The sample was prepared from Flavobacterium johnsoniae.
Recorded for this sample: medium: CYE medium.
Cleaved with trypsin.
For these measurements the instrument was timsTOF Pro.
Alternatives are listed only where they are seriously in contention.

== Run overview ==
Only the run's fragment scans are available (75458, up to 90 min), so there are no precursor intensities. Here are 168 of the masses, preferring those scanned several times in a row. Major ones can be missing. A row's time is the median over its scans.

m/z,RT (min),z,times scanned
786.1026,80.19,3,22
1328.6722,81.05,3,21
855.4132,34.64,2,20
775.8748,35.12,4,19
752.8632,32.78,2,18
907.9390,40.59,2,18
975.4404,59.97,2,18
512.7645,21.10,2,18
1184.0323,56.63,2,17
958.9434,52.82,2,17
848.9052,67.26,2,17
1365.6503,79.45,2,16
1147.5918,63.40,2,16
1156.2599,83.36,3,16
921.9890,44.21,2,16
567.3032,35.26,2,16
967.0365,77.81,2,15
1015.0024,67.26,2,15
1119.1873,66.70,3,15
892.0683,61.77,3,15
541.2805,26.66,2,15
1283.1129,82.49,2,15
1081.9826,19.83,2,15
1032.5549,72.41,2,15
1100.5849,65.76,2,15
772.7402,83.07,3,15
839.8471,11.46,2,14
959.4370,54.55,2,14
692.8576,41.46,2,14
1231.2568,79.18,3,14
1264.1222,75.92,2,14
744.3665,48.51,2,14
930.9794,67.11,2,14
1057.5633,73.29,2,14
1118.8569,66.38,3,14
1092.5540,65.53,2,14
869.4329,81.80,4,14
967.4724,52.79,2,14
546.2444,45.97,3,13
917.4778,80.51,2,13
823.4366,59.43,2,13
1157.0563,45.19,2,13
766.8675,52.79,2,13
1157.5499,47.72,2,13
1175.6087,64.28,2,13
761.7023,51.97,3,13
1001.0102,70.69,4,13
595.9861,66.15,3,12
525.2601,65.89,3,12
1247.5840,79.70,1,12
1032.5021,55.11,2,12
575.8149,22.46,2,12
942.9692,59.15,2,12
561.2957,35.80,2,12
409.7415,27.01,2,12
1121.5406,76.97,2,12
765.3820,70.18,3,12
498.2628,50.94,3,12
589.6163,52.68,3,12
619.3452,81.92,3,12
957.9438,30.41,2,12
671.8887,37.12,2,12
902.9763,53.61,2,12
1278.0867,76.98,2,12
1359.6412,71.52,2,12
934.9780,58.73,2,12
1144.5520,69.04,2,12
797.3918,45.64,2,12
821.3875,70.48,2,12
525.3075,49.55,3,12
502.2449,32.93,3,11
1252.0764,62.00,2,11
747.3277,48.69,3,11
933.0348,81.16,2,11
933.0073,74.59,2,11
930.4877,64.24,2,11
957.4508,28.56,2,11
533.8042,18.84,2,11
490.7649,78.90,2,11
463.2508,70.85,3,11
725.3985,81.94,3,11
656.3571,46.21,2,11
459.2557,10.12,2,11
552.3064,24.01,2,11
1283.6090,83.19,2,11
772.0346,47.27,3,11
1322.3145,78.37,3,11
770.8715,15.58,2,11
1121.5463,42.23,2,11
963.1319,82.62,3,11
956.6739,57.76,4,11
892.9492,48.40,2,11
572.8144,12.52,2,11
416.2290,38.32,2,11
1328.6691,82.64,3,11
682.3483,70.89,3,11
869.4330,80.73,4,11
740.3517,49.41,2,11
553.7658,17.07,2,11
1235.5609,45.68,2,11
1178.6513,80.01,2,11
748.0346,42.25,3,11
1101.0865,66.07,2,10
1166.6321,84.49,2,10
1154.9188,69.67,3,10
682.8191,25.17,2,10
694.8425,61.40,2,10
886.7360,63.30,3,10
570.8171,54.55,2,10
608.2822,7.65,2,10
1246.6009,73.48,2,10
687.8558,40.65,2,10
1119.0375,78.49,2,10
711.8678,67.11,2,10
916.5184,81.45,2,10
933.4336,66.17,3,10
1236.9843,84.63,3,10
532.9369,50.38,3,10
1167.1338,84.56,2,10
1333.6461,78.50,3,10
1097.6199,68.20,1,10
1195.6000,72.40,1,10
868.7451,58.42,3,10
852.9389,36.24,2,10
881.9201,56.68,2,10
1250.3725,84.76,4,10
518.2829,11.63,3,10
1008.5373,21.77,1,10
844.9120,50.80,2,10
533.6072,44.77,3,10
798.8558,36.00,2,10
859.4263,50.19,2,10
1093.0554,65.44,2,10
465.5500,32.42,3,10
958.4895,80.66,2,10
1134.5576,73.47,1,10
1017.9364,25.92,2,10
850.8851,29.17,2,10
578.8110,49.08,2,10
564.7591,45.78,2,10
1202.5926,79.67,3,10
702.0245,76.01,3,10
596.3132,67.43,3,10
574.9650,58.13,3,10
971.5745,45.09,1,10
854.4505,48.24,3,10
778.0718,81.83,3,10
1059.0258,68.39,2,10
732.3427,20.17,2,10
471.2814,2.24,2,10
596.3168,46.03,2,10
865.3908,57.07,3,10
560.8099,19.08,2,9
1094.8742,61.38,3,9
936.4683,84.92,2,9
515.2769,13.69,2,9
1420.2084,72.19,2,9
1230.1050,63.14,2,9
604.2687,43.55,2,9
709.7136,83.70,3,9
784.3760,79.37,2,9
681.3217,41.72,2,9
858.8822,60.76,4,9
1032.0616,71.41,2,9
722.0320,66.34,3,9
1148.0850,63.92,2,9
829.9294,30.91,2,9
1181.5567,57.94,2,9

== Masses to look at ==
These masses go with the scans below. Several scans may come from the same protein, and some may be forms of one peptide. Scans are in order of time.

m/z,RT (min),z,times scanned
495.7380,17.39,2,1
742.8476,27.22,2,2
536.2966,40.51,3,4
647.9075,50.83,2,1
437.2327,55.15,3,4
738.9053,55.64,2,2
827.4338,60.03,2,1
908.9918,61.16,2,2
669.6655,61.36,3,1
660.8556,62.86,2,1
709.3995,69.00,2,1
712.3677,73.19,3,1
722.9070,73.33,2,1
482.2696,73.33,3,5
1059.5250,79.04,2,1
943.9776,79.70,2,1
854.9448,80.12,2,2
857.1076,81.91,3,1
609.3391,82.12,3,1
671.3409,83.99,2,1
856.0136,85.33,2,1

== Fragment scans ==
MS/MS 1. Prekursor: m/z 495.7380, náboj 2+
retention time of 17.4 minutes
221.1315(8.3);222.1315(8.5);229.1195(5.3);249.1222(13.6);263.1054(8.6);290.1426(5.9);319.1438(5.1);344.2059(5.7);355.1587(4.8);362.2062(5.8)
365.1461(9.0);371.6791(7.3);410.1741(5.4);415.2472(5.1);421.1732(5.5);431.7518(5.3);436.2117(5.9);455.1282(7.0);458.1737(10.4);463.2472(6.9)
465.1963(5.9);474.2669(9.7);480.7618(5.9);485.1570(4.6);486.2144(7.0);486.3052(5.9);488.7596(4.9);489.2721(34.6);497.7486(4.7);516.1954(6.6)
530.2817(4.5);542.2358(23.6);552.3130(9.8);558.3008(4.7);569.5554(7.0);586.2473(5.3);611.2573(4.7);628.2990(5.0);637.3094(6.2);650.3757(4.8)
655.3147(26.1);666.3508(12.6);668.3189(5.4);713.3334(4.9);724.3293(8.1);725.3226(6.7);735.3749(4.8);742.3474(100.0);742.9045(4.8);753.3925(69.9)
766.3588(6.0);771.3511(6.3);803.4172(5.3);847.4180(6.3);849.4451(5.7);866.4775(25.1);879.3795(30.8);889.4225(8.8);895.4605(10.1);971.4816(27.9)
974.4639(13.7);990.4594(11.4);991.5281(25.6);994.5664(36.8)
Best hit: TFSIDHDR - 99%
Source protein: Glucosylceramidase (SAMN05444388_101372, A0A1M5GE51)
Identified fragments:
m/z 221.1315: a2
m/z 249.1222: b2
m/z 263.1054: y4-NH3++
m/z 290.1426: y2
m/z 371.6791: y6++
m/z 410.1741: y3-NH3
m/z 436.2117: y7-H2O++
m/z 542.2358: y4
m/z 637.3094: y5-H2O
m/z 655.3147: y5
m/z 724.3293: y6-H2O
m/z 725.3226: y6-NH3
m/z 742.3474: y6
m/z 889.4225: y7
m/z 990.4594: precursor

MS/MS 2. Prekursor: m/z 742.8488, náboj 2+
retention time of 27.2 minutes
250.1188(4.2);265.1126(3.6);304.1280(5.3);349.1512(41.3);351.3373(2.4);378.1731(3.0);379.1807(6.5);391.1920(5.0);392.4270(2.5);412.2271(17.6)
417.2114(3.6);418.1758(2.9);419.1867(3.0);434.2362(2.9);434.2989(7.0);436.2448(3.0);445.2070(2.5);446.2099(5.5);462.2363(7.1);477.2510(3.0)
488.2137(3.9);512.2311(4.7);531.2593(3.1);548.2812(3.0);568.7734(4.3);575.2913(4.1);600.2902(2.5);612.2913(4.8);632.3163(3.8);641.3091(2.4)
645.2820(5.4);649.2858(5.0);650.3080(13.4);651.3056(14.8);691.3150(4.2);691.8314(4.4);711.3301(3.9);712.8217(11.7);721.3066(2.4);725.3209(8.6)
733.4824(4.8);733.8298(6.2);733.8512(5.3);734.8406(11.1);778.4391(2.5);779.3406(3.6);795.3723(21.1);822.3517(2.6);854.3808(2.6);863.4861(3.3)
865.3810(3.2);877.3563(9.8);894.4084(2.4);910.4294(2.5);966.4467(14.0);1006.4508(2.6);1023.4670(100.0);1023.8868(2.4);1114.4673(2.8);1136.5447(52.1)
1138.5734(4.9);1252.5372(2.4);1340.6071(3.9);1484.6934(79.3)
Best hit: ANYLGGNYGYGHAK - 99%
Source protein: Tryptophan--tRNA ligase (SAMN05444388_108169, A0A1M6PQD6)
Identified fragments:
m/z 349.1512: b3
m/z 412.2271: y4
m/z 434.2362: a4
m/z 445.2070: b4-NH3
m/z 462.2363: b4
m/z 512.2311: y10++
m/z 568.7734: y11++
m/z 575.2913: y5
m/z 632.3163: y6
m/z 650.3080: y12++
m/z 733.8512: precursor-H2O++
m/z 795.3723: y7
m/z 966.4467: y9
m/z 1006.4508: y10-NH3
m/z 1023.4670: y10
m/z 1136.5447: y11
m/z 1484.6934: precursor

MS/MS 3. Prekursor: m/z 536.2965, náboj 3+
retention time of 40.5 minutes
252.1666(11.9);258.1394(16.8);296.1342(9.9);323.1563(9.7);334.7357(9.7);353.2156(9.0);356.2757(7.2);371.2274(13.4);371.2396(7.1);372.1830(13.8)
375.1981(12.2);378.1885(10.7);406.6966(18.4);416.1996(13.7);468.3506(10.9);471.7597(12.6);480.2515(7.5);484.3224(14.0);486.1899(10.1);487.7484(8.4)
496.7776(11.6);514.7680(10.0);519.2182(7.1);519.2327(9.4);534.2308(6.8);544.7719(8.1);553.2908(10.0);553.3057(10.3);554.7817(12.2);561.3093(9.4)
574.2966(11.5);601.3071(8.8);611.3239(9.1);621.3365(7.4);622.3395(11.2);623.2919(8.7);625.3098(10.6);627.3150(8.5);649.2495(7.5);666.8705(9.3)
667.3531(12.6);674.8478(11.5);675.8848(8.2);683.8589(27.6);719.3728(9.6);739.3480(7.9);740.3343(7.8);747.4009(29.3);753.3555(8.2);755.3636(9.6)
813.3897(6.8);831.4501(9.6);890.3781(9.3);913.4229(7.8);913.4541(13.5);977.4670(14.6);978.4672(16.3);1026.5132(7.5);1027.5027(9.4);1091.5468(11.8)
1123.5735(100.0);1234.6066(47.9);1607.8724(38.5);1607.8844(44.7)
Best hit: IKIEPITGHDLDQK - 98%
Source protein: Restriction endonuclease type IV Mrr domain-containing protein (Fjoh_3574, A5FDZ1)
Identified fragments:
m/z 296.1342: int(TGH)
m/z 353.2156: int(KIE-H2O)
m/z 371.2274: int(KIE)
m/z 372.1830: y3-H2O
m/z 378.1885: y6++
m/z 406.6966: y7++
m/z 484.3224: b4
m/z 553.2908: y10-H2O++
m/z 666.8705: b12++
m/z 674.8478: y12-NH3++
m/z 747.4009: y13++
m/z 755.3636: y6
m/z 913.4229: y8
m/z 1026.5132: y9
m/z 1123.5735: y10
m/z 1234.6066: y11-H2O

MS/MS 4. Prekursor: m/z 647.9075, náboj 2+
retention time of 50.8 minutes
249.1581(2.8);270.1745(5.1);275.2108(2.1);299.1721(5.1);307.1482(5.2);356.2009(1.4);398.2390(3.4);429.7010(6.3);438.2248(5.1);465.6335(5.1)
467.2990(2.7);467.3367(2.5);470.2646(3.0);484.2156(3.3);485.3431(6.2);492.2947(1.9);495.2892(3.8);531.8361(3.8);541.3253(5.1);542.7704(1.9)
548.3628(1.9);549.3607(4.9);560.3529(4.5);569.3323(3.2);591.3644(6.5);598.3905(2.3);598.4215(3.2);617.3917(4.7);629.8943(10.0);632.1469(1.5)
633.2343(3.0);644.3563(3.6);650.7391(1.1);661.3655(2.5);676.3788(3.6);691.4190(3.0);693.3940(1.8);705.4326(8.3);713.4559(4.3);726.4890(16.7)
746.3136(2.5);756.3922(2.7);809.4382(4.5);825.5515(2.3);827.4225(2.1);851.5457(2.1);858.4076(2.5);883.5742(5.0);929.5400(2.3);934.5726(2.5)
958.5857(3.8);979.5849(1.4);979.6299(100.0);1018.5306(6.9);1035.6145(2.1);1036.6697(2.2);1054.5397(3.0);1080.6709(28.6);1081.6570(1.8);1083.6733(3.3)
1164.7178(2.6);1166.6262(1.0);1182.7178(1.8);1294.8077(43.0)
Best hit: ITTPGVQLPIKK - 99%
Source protein: Saccharopine dehydrogenase, NADP-dependent (SAMN05444388_101580, A0A1M5GVA2)
Identified fragments:
m/z 275.2108: y2
m/z 398.2390: int(GVQL)
m/z 467.3367: y4-H2O
m/z 470.2646: b5
m/z 485.3431: y4
m/z 495.2892: int(PGVQL)
m/z 531.8361: y10-H2O++
m/z 569.3323: b6
m/z 591.3644: y11++
m/z 598.4215: y5
m/z 726.4890: y6
m/z 825.5515: y7
m/z 979.6299: y9
m/z 1080.6709: y10
m/z 1164.7178: y11-NH3
m/z 1294.8077: precursor

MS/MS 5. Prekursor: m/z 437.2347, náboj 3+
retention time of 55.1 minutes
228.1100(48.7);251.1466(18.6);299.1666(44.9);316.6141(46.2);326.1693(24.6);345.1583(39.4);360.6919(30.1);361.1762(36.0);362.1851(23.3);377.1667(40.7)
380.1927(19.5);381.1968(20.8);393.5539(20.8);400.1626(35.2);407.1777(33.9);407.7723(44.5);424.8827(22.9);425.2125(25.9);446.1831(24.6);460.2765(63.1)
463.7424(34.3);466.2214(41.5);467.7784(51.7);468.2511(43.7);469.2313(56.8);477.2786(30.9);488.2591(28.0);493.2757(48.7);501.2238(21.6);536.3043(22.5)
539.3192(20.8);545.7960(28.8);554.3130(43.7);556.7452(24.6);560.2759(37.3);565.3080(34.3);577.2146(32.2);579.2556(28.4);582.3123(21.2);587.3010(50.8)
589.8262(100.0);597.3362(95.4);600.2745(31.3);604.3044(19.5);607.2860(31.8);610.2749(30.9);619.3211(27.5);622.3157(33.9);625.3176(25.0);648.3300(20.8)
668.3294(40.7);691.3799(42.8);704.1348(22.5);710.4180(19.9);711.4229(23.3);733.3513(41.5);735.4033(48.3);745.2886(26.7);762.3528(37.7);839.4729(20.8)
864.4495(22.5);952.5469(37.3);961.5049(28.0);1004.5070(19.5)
Best hit: MPEIELHELAK - 99%
Source protein: Predicted Fe2+/Mn2+ transporter, VIT1/CCC1 family (SAMN05444388_12513, A0A1M5W8G7)
Identified fragments:
m/z 299.1666: y5++
m/z 362.1851: int(ELH-H2O)
m/z 380.1927: int(ELH)
m/z 393.5539: y10+++
m/z 460.2765: y4
m/z 467.7784: y8-H2O++
m/z 469.2313: int(PEIE)
m/z 493.2757: int(IELH)
m/z 582.3123: int(PEIEL)
m/z 589.8262: y10++
m/z 597.3362: y5
m/z 600.2745: b5
m/z 710.4180: y6
m/z 839.4729: y7
m/z 952.5469: y8

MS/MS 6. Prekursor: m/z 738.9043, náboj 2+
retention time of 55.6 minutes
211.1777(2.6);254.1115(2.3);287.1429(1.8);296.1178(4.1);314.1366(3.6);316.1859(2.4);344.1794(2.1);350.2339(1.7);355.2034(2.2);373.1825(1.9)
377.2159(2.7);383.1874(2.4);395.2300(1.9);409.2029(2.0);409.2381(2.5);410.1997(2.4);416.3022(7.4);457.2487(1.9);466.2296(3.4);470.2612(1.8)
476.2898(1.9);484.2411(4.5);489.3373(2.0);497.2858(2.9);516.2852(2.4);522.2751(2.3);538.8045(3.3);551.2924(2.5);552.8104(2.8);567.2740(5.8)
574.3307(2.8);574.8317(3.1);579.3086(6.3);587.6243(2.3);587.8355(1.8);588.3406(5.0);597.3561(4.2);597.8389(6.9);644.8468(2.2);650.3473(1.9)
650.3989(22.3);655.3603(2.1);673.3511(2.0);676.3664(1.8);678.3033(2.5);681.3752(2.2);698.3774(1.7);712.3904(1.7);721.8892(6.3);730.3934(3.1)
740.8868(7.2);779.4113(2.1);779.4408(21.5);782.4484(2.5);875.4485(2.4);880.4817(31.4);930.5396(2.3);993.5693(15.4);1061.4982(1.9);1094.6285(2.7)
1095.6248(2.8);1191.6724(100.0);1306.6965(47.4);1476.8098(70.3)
Best hit: GIDPTITEYALKR - 99%
Source protein: Phenylalanine--tRNA ligase beta subunit (pheT, A5FFM8)
Identified fragments:
m/z 314.1366: int(DPT)
m/z 316.1859: int(TIT)
m/z 344.1794: int(ITE)
m/z 383.1874: b4
m/z 416.3022: y3
m/z 466.2296: b5-H2O
m/z 476.2898: int(YALK)
m/z 484.2411: b5
m/z 497.2858: y8++
m/z 538.8045: y9-H2O++
m/z 579.3086: b6-H2O
m/z 587.8355: y10-NH3++
m/z 644.8468: y11-H2O++
m/z 650.3989: y5
m/z 698.3774: b7
m/z 730.3934: precursor-NH3++
m/z 779.4408: y6
m/z 880.4817: y7
m/z 993.5693: y8
m/z 1061.4982: b10
m/z 1094.6285: y9
m/z 1095.6248: y9 13C
m/z 1191.6724: y10
m/z 1306.6965: y11
m/z 1476.8098: precursor

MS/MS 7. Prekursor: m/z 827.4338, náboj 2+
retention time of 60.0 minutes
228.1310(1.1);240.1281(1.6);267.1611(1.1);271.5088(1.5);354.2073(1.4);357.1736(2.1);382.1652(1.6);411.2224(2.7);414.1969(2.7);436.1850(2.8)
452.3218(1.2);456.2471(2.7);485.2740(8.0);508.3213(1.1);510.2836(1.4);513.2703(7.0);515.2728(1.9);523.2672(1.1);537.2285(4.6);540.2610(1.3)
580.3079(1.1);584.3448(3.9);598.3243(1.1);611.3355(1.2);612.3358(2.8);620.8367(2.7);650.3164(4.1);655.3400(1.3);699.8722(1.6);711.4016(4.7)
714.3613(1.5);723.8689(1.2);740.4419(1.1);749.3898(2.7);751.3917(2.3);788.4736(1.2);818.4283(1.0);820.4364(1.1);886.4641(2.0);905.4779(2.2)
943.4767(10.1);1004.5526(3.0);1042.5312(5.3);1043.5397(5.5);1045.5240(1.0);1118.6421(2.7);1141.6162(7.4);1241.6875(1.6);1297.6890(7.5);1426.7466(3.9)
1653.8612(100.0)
Best hit: GGLEGVVVGHVLTC(cam)EK - 99%
Source protein: Phenylalanine--tRNA ligase beta subunit (pheT, A5FFM8)
Identified fragments:
m/z 228.1310: b3
m/z 357.1736: b4
m/z 414.1969: b5
m/z 436.1850: y3
m/z 485.2740: a6
m/z 513.2703: b6
m/z 537.2285: y4
m/z 612.3358: b7
m/z 620.8367: y11++
m/z 650.3164: y5
m/z 711.4016: b8
m/z 749.3898: y6
m/z 818.4283: precursor-H2O++
m/z 905.4779: b10
m/z 943.4767: y8
m/z 1004.5526: b11
m/z 1042.5312: y9
m/z 1043.5397: y9 13C
m/z 1141.6162: y10
m/z 1297.6890: y12
m/z 1426.7466: y13
m/z 1653.8612: precursor

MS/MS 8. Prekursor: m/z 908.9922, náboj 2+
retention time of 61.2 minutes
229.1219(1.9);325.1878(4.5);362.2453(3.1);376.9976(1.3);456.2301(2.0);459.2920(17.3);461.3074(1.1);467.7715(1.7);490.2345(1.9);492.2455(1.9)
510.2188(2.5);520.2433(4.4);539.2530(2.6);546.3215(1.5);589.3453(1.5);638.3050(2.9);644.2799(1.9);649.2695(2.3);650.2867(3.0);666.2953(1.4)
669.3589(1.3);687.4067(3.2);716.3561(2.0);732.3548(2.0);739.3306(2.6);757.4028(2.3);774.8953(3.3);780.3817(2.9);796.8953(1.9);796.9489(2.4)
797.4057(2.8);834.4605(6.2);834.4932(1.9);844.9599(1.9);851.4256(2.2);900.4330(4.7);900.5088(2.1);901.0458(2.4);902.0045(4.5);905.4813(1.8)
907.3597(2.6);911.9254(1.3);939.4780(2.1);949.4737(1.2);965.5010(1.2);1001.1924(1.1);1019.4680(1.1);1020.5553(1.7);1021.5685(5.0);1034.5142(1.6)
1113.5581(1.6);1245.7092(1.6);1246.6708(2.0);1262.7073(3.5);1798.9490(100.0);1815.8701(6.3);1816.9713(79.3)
Best hit: QPVETEISVFVEPSKK - 99%
Source protein: Glucosylceramidase (SAMN05444388_101372, A0A1M5GE51)
Identified fragments:
m/z 325.1878: b3
m/z 362.2453: y3
m/z 459.2920: y4
m/z 687.4067: y6
m/z 780.3817: b7-NH3
m/z 797.4057: b7
m/z 834.4605: y7
m/z 844.9599: y15++
m/z 965.5010: b9-H2O
m/z 1020.5553: y9
m/z 1113.5581: b10-NH3
m/z 1262.7073: y11
m/z 1816.9713: precursor

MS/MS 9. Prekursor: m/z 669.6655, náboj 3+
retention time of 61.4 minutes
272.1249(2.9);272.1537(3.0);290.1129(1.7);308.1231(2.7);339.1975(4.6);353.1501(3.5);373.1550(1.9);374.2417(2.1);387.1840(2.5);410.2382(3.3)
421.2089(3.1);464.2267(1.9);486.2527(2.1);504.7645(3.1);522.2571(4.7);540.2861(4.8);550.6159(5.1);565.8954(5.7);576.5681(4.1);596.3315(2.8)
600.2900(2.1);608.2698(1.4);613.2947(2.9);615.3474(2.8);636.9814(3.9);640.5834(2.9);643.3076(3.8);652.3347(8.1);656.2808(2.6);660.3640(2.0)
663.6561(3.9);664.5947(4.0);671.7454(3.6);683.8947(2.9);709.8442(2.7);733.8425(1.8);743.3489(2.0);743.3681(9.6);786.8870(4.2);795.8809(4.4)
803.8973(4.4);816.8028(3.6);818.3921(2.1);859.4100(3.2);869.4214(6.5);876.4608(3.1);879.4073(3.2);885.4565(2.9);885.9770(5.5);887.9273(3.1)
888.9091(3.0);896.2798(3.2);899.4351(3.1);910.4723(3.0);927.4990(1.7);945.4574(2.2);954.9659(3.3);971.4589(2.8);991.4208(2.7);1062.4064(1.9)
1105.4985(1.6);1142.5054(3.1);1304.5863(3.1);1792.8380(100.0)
Best hit: TIGYSFLDSNEKYDLNK - 90%
Source protein: Uncharacterized protein (SAMN05444388_101899, A0A1M5HKM5)
Identified fragments:
m/z 290.1129: int(GYS-H2O)
m/z 308.1231: int(GYS)
m/z 374.2417: y3
m/z 421.2089: int(EKY)
m/z 522.2571: b5
m/z 613.2947: y10++
m/z 652.3347: y5
m/z 663.6561: precursor-H2O+++
m/z 743.3681: y12++
m/z 786.8870: y13++
m/z 859.4100: y14-H2O++
m/z 887.9273: y15-H2O++
m/z 1792.8380: y15

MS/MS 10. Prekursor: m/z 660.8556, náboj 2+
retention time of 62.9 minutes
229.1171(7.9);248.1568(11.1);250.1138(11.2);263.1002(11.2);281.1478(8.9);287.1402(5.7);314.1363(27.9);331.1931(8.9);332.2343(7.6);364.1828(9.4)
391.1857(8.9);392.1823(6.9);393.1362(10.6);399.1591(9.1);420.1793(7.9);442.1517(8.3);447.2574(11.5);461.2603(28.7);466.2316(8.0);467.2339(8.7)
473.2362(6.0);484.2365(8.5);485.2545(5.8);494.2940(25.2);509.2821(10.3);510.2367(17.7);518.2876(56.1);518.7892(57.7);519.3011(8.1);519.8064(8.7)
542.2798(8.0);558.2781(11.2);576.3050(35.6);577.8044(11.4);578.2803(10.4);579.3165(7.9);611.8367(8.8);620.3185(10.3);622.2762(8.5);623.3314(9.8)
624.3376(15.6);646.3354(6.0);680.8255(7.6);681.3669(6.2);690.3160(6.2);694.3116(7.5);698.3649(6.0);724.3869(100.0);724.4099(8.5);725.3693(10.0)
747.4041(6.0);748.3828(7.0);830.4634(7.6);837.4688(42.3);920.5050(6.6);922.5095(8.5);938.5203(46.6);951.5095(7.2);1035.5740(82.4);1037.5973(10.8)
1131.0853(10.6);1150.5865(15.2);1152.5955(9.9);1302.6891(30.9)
Compared with scan 6, this peptide measures about 156.10 Da lighter. Shared peaks include scan 6's b5 and b7. Moved by the same mass: that scan's y5 to 494.2940 (y4 here), y6 to 623.3314 (y5 here), y7 to 724.3869 (y6 here), y8 to 837.4688 (y7 here), y9 to 938.5203 (y8 here).
Best hit: GIDPTITEYALK - 99%
Source protein: Phenylalanine--tRNA ligase beta subunit (pheT, A5FFM8)
Identified fragments:
m/z 229.1171: int(ID)
m/z 466.2316: b5-H2O
m/z 484.2365: b5
m/z 494.2940: y4
m/z 509.2821: y9-H2O++
m/z 518.2876: y9++
m/z 518.7892: y9++ 13C
m/z 542.2798: int(PTITE)
m/z 579.3165: b6-H2O
m/z 623.3314: y5
m/z 698.3649: b7
m/z 724.3869: y6
m/z 837.4688: y7
m/z 920.5050: y8-H2O
m/z 938.5203: y8
m/z 1035.5740: y9
m/z 1150.5865: y10

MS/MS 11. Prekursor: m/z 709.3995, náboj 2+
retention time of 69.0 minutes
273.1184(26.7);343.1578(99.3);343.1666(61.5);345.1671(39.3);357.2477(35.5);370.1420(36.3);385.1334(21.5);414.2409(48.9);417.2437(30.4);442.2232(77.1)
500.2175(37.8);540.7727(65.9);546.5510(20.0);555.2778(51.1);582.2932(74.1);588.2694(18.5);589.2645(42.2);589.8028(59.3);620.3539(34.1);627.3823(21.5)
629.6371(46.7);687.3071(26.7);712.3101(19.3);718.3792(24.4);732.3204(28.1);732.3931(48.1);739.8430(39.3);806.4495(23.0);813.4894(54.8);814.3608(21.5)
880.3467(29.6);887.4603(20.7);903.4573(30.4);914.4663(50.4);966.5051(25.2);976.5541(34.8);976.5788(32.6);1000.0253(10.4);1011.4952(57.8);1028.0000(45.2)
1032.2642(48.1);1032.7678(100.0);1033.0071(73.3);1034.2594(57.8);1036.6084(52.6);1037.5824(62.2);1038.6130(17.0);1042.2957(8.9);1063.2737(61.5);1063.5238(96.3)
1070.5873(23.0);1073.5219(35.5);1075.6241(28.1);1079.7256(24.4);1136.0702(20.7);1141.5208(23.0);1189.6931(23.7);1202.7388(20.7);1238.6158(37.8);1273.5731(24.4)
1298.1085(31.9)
Best hit: VENVYIEITPIK - 90%
Source protein: DUF4276 family protein (Fjoh_3707, A5FDK7)
Identified fragments:
m/z 343.1578: b3
m/z 357.2477: y3
m/z 442.2232: b4
m/z 588.2694: b5-NH3
m/z 718.3792: b6
m/z 813.4894: y7
m/z 976.5788: y8
m/z 1075.6241: y9
m/z 1189.6931: y10

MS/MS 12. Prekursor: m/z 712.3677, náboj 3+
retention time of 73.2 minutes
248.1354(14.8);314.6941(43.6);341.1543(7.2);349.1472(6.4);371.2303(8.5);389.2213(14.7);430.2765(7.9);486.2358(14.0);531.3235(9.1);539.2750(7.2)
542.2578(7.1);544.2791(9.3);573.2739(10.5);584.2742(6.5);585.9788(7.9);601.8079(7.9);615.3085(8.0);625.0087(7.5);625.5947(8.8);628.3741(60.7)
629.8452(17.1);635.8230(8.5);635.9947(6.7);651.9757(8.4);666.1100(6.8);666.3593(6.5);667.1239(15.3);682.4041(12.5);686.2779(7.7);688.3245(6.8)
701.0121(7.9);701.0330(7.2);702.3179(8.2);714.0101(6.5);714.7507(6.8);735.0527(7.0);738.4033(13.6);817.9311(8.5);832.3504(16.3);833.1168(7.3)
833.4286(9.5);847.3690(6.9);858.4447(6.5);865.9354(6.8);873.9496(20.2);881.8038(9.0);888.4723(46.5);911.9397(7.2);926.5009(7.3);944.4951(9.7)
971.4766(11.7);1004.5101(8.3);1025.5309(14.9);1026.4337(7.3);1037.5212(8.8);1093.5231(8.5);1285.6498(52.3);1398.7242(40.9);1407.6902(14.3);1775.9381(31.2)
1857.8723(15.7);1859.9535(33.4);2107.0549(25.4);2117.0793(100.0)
Best hit: QFINSFLPYHPTDSVEIK - 90%
Source protein: Saccharopine dehydrogenase, NADP-dependent (SAMN05444388_101580, A0A1M5GVA2)
Identified fragments:
m/z 371.2303: y3-H2O
m/z 389.2213: b3
m/z 486.2358: b4-NH3
m/z 573.2739: b5-NH3
m/z 615.3085: b10-H2O++
m/z 833.4286: b7-NH3
m/z 873.9496: y15++
m/z 888.4723: y8
m/z 1025.5309: y9
m/z 1285.6498: y11
m/z 1398.7242: y12
m/z 1857.8723: b16-H2O
m/z 1859.9535: y16

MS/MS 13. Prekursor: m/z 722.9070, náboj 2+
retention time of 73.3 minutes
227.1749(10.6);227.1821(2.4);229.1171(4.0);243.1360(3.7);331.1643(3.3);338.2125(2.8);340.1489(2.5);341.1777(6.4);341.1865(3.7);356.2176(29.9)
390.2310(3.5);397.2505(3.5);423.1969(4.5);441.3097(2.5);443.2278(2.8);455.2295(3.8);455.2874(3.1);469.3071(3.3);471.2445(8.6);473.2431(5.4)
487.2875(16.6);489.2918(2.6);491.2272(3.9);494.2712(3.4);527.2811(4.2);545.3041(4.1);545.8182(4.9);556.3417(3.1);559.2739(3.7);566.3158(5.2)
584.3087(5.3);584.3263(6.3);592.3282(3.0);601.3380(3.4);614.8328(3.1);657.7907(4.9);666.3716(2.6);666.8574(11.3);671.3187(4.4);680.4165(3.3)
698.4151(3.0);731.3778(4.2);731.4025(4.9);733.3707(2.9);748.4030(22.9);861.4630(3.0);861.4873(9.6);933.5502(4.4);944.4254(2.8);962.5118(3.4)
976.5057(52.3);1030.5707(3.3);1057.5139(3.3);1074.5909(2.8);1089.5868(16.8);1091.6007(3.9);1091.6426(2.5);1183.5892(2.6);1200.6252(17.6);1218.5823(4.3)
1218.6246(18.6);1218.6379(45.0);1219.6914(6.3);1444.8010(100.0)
Best hit: LLELDLFNPDKK - 99%
Source protein: Saccharopine dehydrogenase, NADP-dependent (SAMN05444388_101580, A0A1M5GVA2)
Identified fragments:
m/z 227.1749: b2
m/z 229.1171: int(LD)
m/z 243.1360: int(LE)
m/z 338.2125: b3-H2O
m/z 356.2176: b3
m/z 390.2310: y3
m/z 441.3097: a4
m/z 469.3071: b4
m/z 471.2445: int(LELD)
m/z 487.2875: y4
m/z 545.3041: y9++
m/z 566.3158: b5-H2O
m/z 584.3087: y5-NH3
m/z 584.3263: b5
m/z 601.3380: y5
m/z 666.3716: y11++
m/z 731.3778: y6-NH3
m/z 748.4030: y6
m/z 861.4873: y7
m/z 976.5057: y8
m/z 1089.5868: y9
m/z 1200.6252: y10-H2O
m/z 1218.6379: y10
m/z 1444.8010: precursor

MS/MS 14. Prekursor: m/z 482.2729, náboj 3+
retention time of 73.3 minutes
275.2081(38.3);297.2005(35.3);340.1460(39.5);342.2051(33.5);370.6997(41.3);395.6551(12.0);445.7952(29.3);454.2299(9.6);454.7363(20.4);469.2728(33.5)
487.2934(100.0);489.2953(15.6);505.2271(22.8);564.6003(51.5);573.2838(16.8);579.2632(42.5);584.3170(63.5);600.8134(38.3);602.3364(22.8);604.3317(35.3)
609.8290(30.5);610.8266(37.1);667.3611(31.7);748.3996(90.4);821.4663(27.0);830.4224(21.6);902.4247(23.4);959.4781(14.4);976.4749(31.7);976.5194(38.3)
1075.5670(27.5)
The same neutral mass as scan 13, at another charge and at about the same time. Recurring here: that scan's y4, y6 and y8.
Best hit: LLELDLFNPDKK - 90%
Source protein: Saccharopine dehydrogenase, NADP-dependent (SAMN05444388_101580, A0A1M5GVA2)
Identified fragments:
m/z 275.2081: y2
m/z 342.2051: int(LDL)
m/z 487.2934: y4
m/z 584.3170: y5-NH3
m/z 600.8134: y10-H2O++
m/z 609.8290: y10++
m/z 748.3996: y6
m/z 959.4781: y8-NH3
m/z 976.5194: y8

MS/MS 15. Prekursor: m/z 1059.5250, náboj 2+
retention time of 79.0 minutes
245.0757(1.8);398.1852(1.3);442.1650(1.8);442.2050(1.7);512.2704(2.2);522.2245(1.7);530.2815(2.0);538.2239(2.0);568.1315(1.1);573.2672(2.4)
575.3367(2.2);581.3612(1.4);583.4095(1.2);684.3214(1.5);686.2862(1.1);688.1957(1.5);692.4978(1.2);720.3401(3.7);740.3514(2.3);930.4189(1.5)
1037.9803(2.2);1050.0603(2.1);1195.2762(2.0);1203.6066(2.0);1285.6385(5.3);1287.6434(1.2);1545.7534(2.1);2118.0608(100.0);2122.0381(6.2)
Best hit: (pyro)-QFINSFLPYHPTDSVEIK - 60% or anything else - 40%
Source protein: Saccharopine dehydrogenase, NADP-dependent (SAMN05444388_101580, A0A1M5GVA2), if the peptide is right
Identified fragments:
m/z 573.2672: b5
m/z 575.3367: y5
m/z 720.3401: b6
m/z 1285.6385: y11
m/z 2118.0608: precursor

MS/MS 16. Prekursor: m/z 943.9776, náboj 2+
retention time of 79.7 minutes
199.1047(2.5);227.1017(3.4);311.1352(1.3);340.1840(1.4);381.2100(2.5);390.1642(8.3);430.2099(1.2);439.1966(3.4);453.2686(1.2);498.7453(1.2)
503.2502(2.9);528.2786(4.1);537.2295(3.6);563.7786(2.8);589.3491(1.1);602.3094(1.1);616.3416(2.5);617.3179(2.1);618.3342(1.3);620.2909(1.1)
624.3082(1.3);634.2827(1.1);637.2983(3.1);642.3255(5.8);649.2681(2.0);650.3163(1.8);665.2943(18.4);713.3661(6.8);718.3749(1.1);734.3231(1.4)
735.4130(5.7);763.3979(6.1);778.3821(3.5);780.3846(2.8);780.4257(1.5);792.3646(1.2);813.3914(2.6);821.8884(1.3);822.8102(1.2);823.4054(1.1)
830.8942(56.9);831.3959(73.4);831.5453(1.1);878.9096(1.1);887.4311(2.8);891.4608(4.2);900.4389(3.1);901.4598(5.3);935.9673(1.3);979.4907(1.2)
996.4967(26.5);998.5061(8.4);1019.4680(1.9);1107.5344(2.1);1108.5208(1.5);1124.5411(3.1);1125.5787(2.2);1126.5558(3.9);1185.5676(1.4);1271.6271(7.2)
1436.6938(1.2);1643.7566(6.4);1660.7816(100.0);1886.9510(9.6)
Best hit: LLPEYFQPWANFYAK - 99%
Source protein: Glucosylceramidase (SAMN05444388_101372, A0A1M5GE51)
Identified fragments:
m/z 227.1017: int(PE)
m/z 340.1840: int(LPE)
m/z 381.2100: y3
m/z 390.1642: int(PEY)
m/z 439.1966: int(YFQ)
m/z 453.2686: b4
m/z 498.7453: y8++
m/z 503.2502: int(LPEY)
m/z 528.2786: y4
m/z 616.3416: b5
m/z 642.3255: y5
m/z 665.2943: int(PEYFQ)
m/z 713.3661: y6
m/z 763.3979: b6
m/z 821.8884: y13-H2O++
m/z 830.8942: y13++
m/z 831.3959: y13++ 13C
m/z 878.9096: y14-NH3++
m/z 887.4311: y14++
m/z 891.4608: b7
m/z 996.4967: y8
m/z 1107.5344: y9-NH3
m/z 1124.5411: y9
m/z 1271.6271: y10
m/z 1643.7566: y13-NH3
m/z 1660.7816: y13
m/z 1886.9510: precursor

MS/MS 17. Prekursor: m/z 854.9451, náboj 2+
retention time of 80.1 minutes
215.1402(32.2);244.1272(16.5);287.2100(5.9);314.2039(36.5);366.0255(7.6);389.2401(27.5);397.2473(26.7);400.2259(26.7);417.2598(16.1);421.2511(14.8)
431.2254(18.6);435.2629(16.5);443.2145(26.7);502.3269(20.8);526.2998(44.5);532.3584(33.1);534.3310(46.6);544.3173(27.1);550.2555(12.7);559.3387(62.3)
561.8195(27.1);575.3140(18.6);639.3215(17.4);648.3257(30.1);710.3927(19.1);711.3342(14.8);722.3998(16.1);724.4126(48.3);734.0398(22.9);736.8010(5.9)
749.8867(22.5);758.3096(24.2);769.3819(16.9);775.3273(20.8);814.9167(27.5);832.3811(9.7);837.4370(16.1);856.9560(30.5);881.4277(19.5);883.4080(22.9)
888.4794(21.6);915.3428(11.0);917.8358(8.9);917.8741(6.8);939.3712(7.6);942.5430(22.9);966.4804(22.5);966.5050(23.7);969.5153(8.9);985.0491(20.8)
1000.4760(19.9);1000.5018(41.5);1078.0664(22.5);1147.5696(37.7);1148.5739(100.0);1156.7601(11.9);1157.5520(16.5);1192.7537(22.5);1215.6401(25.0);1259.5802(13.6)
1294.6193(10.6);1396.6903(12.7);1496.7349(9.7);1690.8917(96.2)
Best hit: IVTTFFDYYGLLEK - 98%
Source protein: DUF4276 family protein (Fjoh_3707, A5FDK7)
Identified fragments:
m/z 314.2039: b3
m/z 389.2401: y3
m/z 397.2473: b4-H2O
m/z 502.3269: y4
m/z 544.3173: b5-H2O
m/z 559.3387: y5
m/z 722.3998: y6
m/z 1000.5018: y8
m/z 1147.5696: y9
m/z 1294.6193: y10
m/z 1496.7349: y12

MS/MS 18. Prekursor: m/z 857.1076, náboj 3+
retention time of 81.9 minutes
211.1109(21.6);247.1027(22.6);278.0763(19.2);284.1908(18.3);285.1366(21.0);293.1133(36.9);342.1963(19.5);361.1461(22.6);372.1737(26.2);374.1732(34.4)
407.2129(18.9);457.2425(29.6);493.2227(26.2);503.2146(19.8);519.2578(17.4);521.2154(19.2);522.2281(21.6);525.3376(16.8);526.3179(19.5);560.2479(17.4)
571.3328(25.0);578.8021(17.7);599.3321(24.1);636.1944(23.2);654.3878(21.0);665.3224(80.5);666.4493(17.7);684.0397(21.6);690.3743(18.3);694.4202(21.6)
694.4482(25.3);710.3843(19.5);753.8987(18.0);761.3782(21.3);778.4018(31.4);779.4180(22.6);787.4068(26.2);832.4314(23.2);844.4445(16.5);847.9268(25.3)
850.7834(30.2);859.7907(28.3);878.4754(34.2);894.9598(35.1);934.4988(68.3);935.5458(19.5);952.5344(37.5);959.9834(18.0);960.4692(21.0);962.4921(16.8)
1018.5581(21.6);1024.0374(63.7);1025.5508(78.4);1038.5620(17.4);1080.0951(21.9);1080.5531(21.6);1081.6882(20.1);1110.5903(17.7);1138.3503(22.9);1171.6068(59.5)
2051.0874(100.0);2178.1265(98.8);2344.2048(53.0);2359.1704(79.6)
Best hit: EVYEPILKELEEYGVIFNEQK - 90%
Source protein: Saccharopine dehydrogenase, NADP-dependent (SAMN05444388_101580, A0A1M5GVA2)
Identified fragments:
m/z 211.1109: b2-H2O
m/z 372.1737: int(ELE)
m/z 374.1732: b3-H2O
m/z 503.2146: b4-H2O
m/z 521.2154: b4
m/z 599.3321: b10-NH3++
m/z 665.3224: y5
m/z 694.4482: int(PILKEL)
m/z 761.3782: y6-NH3
m/z 778.4018: y6
m/z 844.4445: b7
m/z 934.4988: y8
m/z 2178.1265: y18

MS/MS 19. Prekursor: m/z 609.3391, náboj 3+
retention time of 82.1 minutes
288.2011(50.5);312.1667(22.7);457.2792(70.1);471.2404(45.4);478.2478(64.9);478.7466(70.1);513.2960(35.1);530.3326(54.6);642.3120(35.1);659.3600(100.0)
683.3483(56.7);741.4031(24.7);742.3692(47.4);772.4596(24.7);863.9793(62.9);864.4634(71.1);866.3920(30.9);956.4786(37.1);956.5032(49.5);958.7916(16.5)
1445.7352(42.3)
Best hit: VDVQREIDVIEEILR - 90%
Source protein: Phenylalanine--tRNA ligase beta subunit (pheT, A5FFM8)
Identified fragments:
m/z 288.2011: y2
m/z 478.2478: b8++
m/z 478.7466: b8++ 13C
m/z 513.2960: y4-NH3
m/z 530.3326: y4
m/z 659.3600: y5
m/z 772.4596: y6
m/z 863.9793: y14++

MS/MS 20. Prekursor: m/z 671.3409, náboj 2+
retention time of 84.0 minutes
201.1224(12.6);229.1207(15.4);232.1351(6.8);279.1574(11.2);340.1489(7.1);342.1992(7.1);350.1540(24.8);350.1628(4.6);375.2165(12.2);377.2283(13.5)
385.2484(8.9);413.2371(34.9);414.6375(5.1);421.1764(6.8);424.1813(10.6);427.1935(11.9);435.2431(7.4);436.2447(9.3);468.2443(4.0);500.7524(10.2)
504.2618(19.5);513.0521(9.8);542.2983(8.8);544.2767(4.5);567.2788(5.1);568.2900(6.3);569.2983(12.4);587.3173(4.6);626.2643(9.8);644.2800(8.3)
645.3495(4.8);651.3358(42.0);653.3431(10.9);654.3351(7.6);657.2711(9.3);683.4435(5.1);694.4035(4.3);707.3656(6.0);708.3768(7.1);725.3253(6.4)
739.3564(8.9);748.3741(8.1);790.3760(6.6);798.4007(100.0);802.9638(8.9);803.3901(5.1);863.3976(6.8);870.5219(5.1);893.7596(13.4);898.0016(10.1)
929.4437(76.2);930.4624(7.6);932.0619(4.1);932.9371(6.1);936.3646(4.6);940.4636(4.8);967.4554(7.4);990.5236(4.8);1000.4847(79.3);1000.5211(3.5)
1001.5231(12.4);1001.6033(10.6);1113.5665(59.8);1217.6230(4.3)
Best hit: DILAMFFEVEK - 99%
Source protein: Restriction endonuclease type IV Mrr domain-containing protein (Fjoh_3574, A5FDZ1)
Identified fragments:
m/z 201.1224: a2
m/z 229.1207: b2
m/z 342.1992: b3
m/z 350.1540: int(AMF)
m/z 375.2165: y3
m/z 413.2371: b4
m/z 500.7524: y8++
m/z 504.2618: y4
m/z 544.2767: b5
m/z 651.3358: y5
m/z 798.4007: y6
m/z 929.4437: y7
m/z 967.4554: b8
m/z 1000.4847: y8
m/z 1113.5665: y9

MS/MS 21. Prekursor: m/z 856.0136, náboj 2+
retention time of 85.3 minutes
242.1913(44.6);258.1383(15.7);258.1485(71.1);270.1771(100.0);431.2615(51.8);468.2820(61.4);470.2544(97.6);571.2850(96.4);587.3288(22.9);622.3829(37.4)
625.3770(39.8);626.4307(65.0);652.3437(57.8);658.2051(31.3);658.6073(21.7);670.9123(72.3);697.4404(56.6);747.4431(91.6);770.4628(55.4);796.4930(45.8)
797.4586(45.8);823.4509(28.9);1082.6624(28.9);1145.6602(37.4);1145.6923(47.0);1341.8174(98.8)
Best hit: TVGLPVAMATLLILNGK - 90%
Source protein: Saccharopine dehydrogenase, NADP-dependent (SAMN05444388_101580, A0A1M5GVA2)
Identified fragments:
m/z 258.1485: b3
m/z 431.2615: y4
m/z 468.2820: b5
m/z 622.3829: y12++
m/z 670.9123: y13++
m/z 747.4431: y15-NH3++
m/z 796.4930: y16-H2O++

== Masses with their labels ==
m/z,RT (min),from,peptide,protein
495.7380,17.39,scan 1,TFSIDHDR,Glucosylceramidase (A0A1M5GE51)
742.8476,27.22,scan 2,ANYLGGNYGYGHAK,Tryptophan--tRNA ligase (A0A1M6PQD6)
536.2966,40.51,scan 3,IKIEPITGHDLDQK,Restriction endonuclease type IV Mrr domain-containing protein (A5FDZ1)
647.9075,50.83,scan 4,ITTPGVQLPIKK,"Saccharopine dehydrogenase, NADP-dependent (A0A1M5GVA2)"
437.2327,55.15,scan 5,MPEIELHELAK,"Predicted Fe2+/Mn2+ transporter, VIT1/CCC1 family (A0A1M5W8G7)"
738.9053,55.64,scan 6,GIDPTITEYALKR,pheT
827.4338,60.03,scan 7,GGLEGVVVGHVLTC(cam)EK,pheT
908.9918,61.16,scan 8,QPVETEISVFVEPSKK,Glucosylceramidase (A0A1M5GE51)
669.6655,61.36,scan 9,TIGYSFLDSNEKYDLNK,Uncharacterized protein (A0A1M5HKM5)
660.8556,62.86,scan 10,GIDPTITEYALK,pheT
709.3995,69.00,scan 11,VENVYIEITPIK,DUF4276 family protein (A5FDK7)
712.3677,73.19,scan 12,QFINSFLPYHPTDSVEIK,"Saccharopine dehydrogenase, NADP-dependent (A0A1M5GVA2)"
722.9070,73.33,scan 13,LLELDLFNPDKK,"Saccharopine dehydrogenase, NADP-dependent (A0A1M5GVA2)"
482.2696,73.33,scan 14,LLELDLFNPDKK,"Saccharopine dehydrogenase, NADP-dependent (A0A1M5GVA2)"
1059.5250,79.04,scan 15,(pyro)-QFINSFLPYHPTDSVEIK (uncertain),"Saccharopine dehydrogenase, NADP-dependent (A0A1M5GVA2), if the peptide is right"
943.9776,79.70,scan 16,LLPEYFQPWANFYAK,Glucosylceramidase (A0A1M5GE51)
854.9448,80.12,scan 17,IVTTFFDYYGLLEK,DUF4276 family protein (A5FDK7)
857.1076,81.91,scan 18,EVYEPILKELEEYGVIFNEQK,"Saccharopine dehydrogenase, NADP-dependent (A0A1M5GVA2)"
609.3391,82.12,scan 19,VDVQREIDVIEEILR,pheT
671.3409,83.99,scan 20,DILAMFFEVEK,Restriction endonuclease type IV Mrr domain-containing protein (A5FDZ1)
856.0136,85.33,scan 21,TVGLPVAMATLLILNGK,"Saccharopine dehydrogenase, NADP-dependent (A0A1M5GVA2)"

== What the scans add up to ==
- Scans 1, 8 and 16: 3 peptides of Glucosylceramidase (SAMN05444388_101372, A0A1M5GE51). These scans cover residues 64-79, 151-158 and 201-215 of its 487 residues.
- Scans 3 and 20: 2 peptides of Restriction endonuclease type IV Mrr domain-containing protein (Fjoh_3574, A5FDZ1). These scans cover residues 189-202 and 208-218 of its 468 residues.
- Scans 4, 12, 13, 14, 18 and 21: 5 peptides of Saccharopine dehydrogenase, NADP-dependent (SAMN05444388_101580, A0A1M5GVA2). These scans cover residues 283-300, 317-328 and 394-443 of its 454 residues. Scan 15 may belong here too.
- Scans 6, 7, 10 and 19: 4 peptides of Phenylalanine--tRNA ligase beta subunit (pheT, A5FFM8). These scans cover residues 43-58, 376-388 and 466-480 of its 806 residues.
- Scans 11 and 17: 2 peptides of DUF4276 family protein (Fjoh_3707, A5FDK7). These scans cover residues 29-40 and 66-79 of its 227 residues.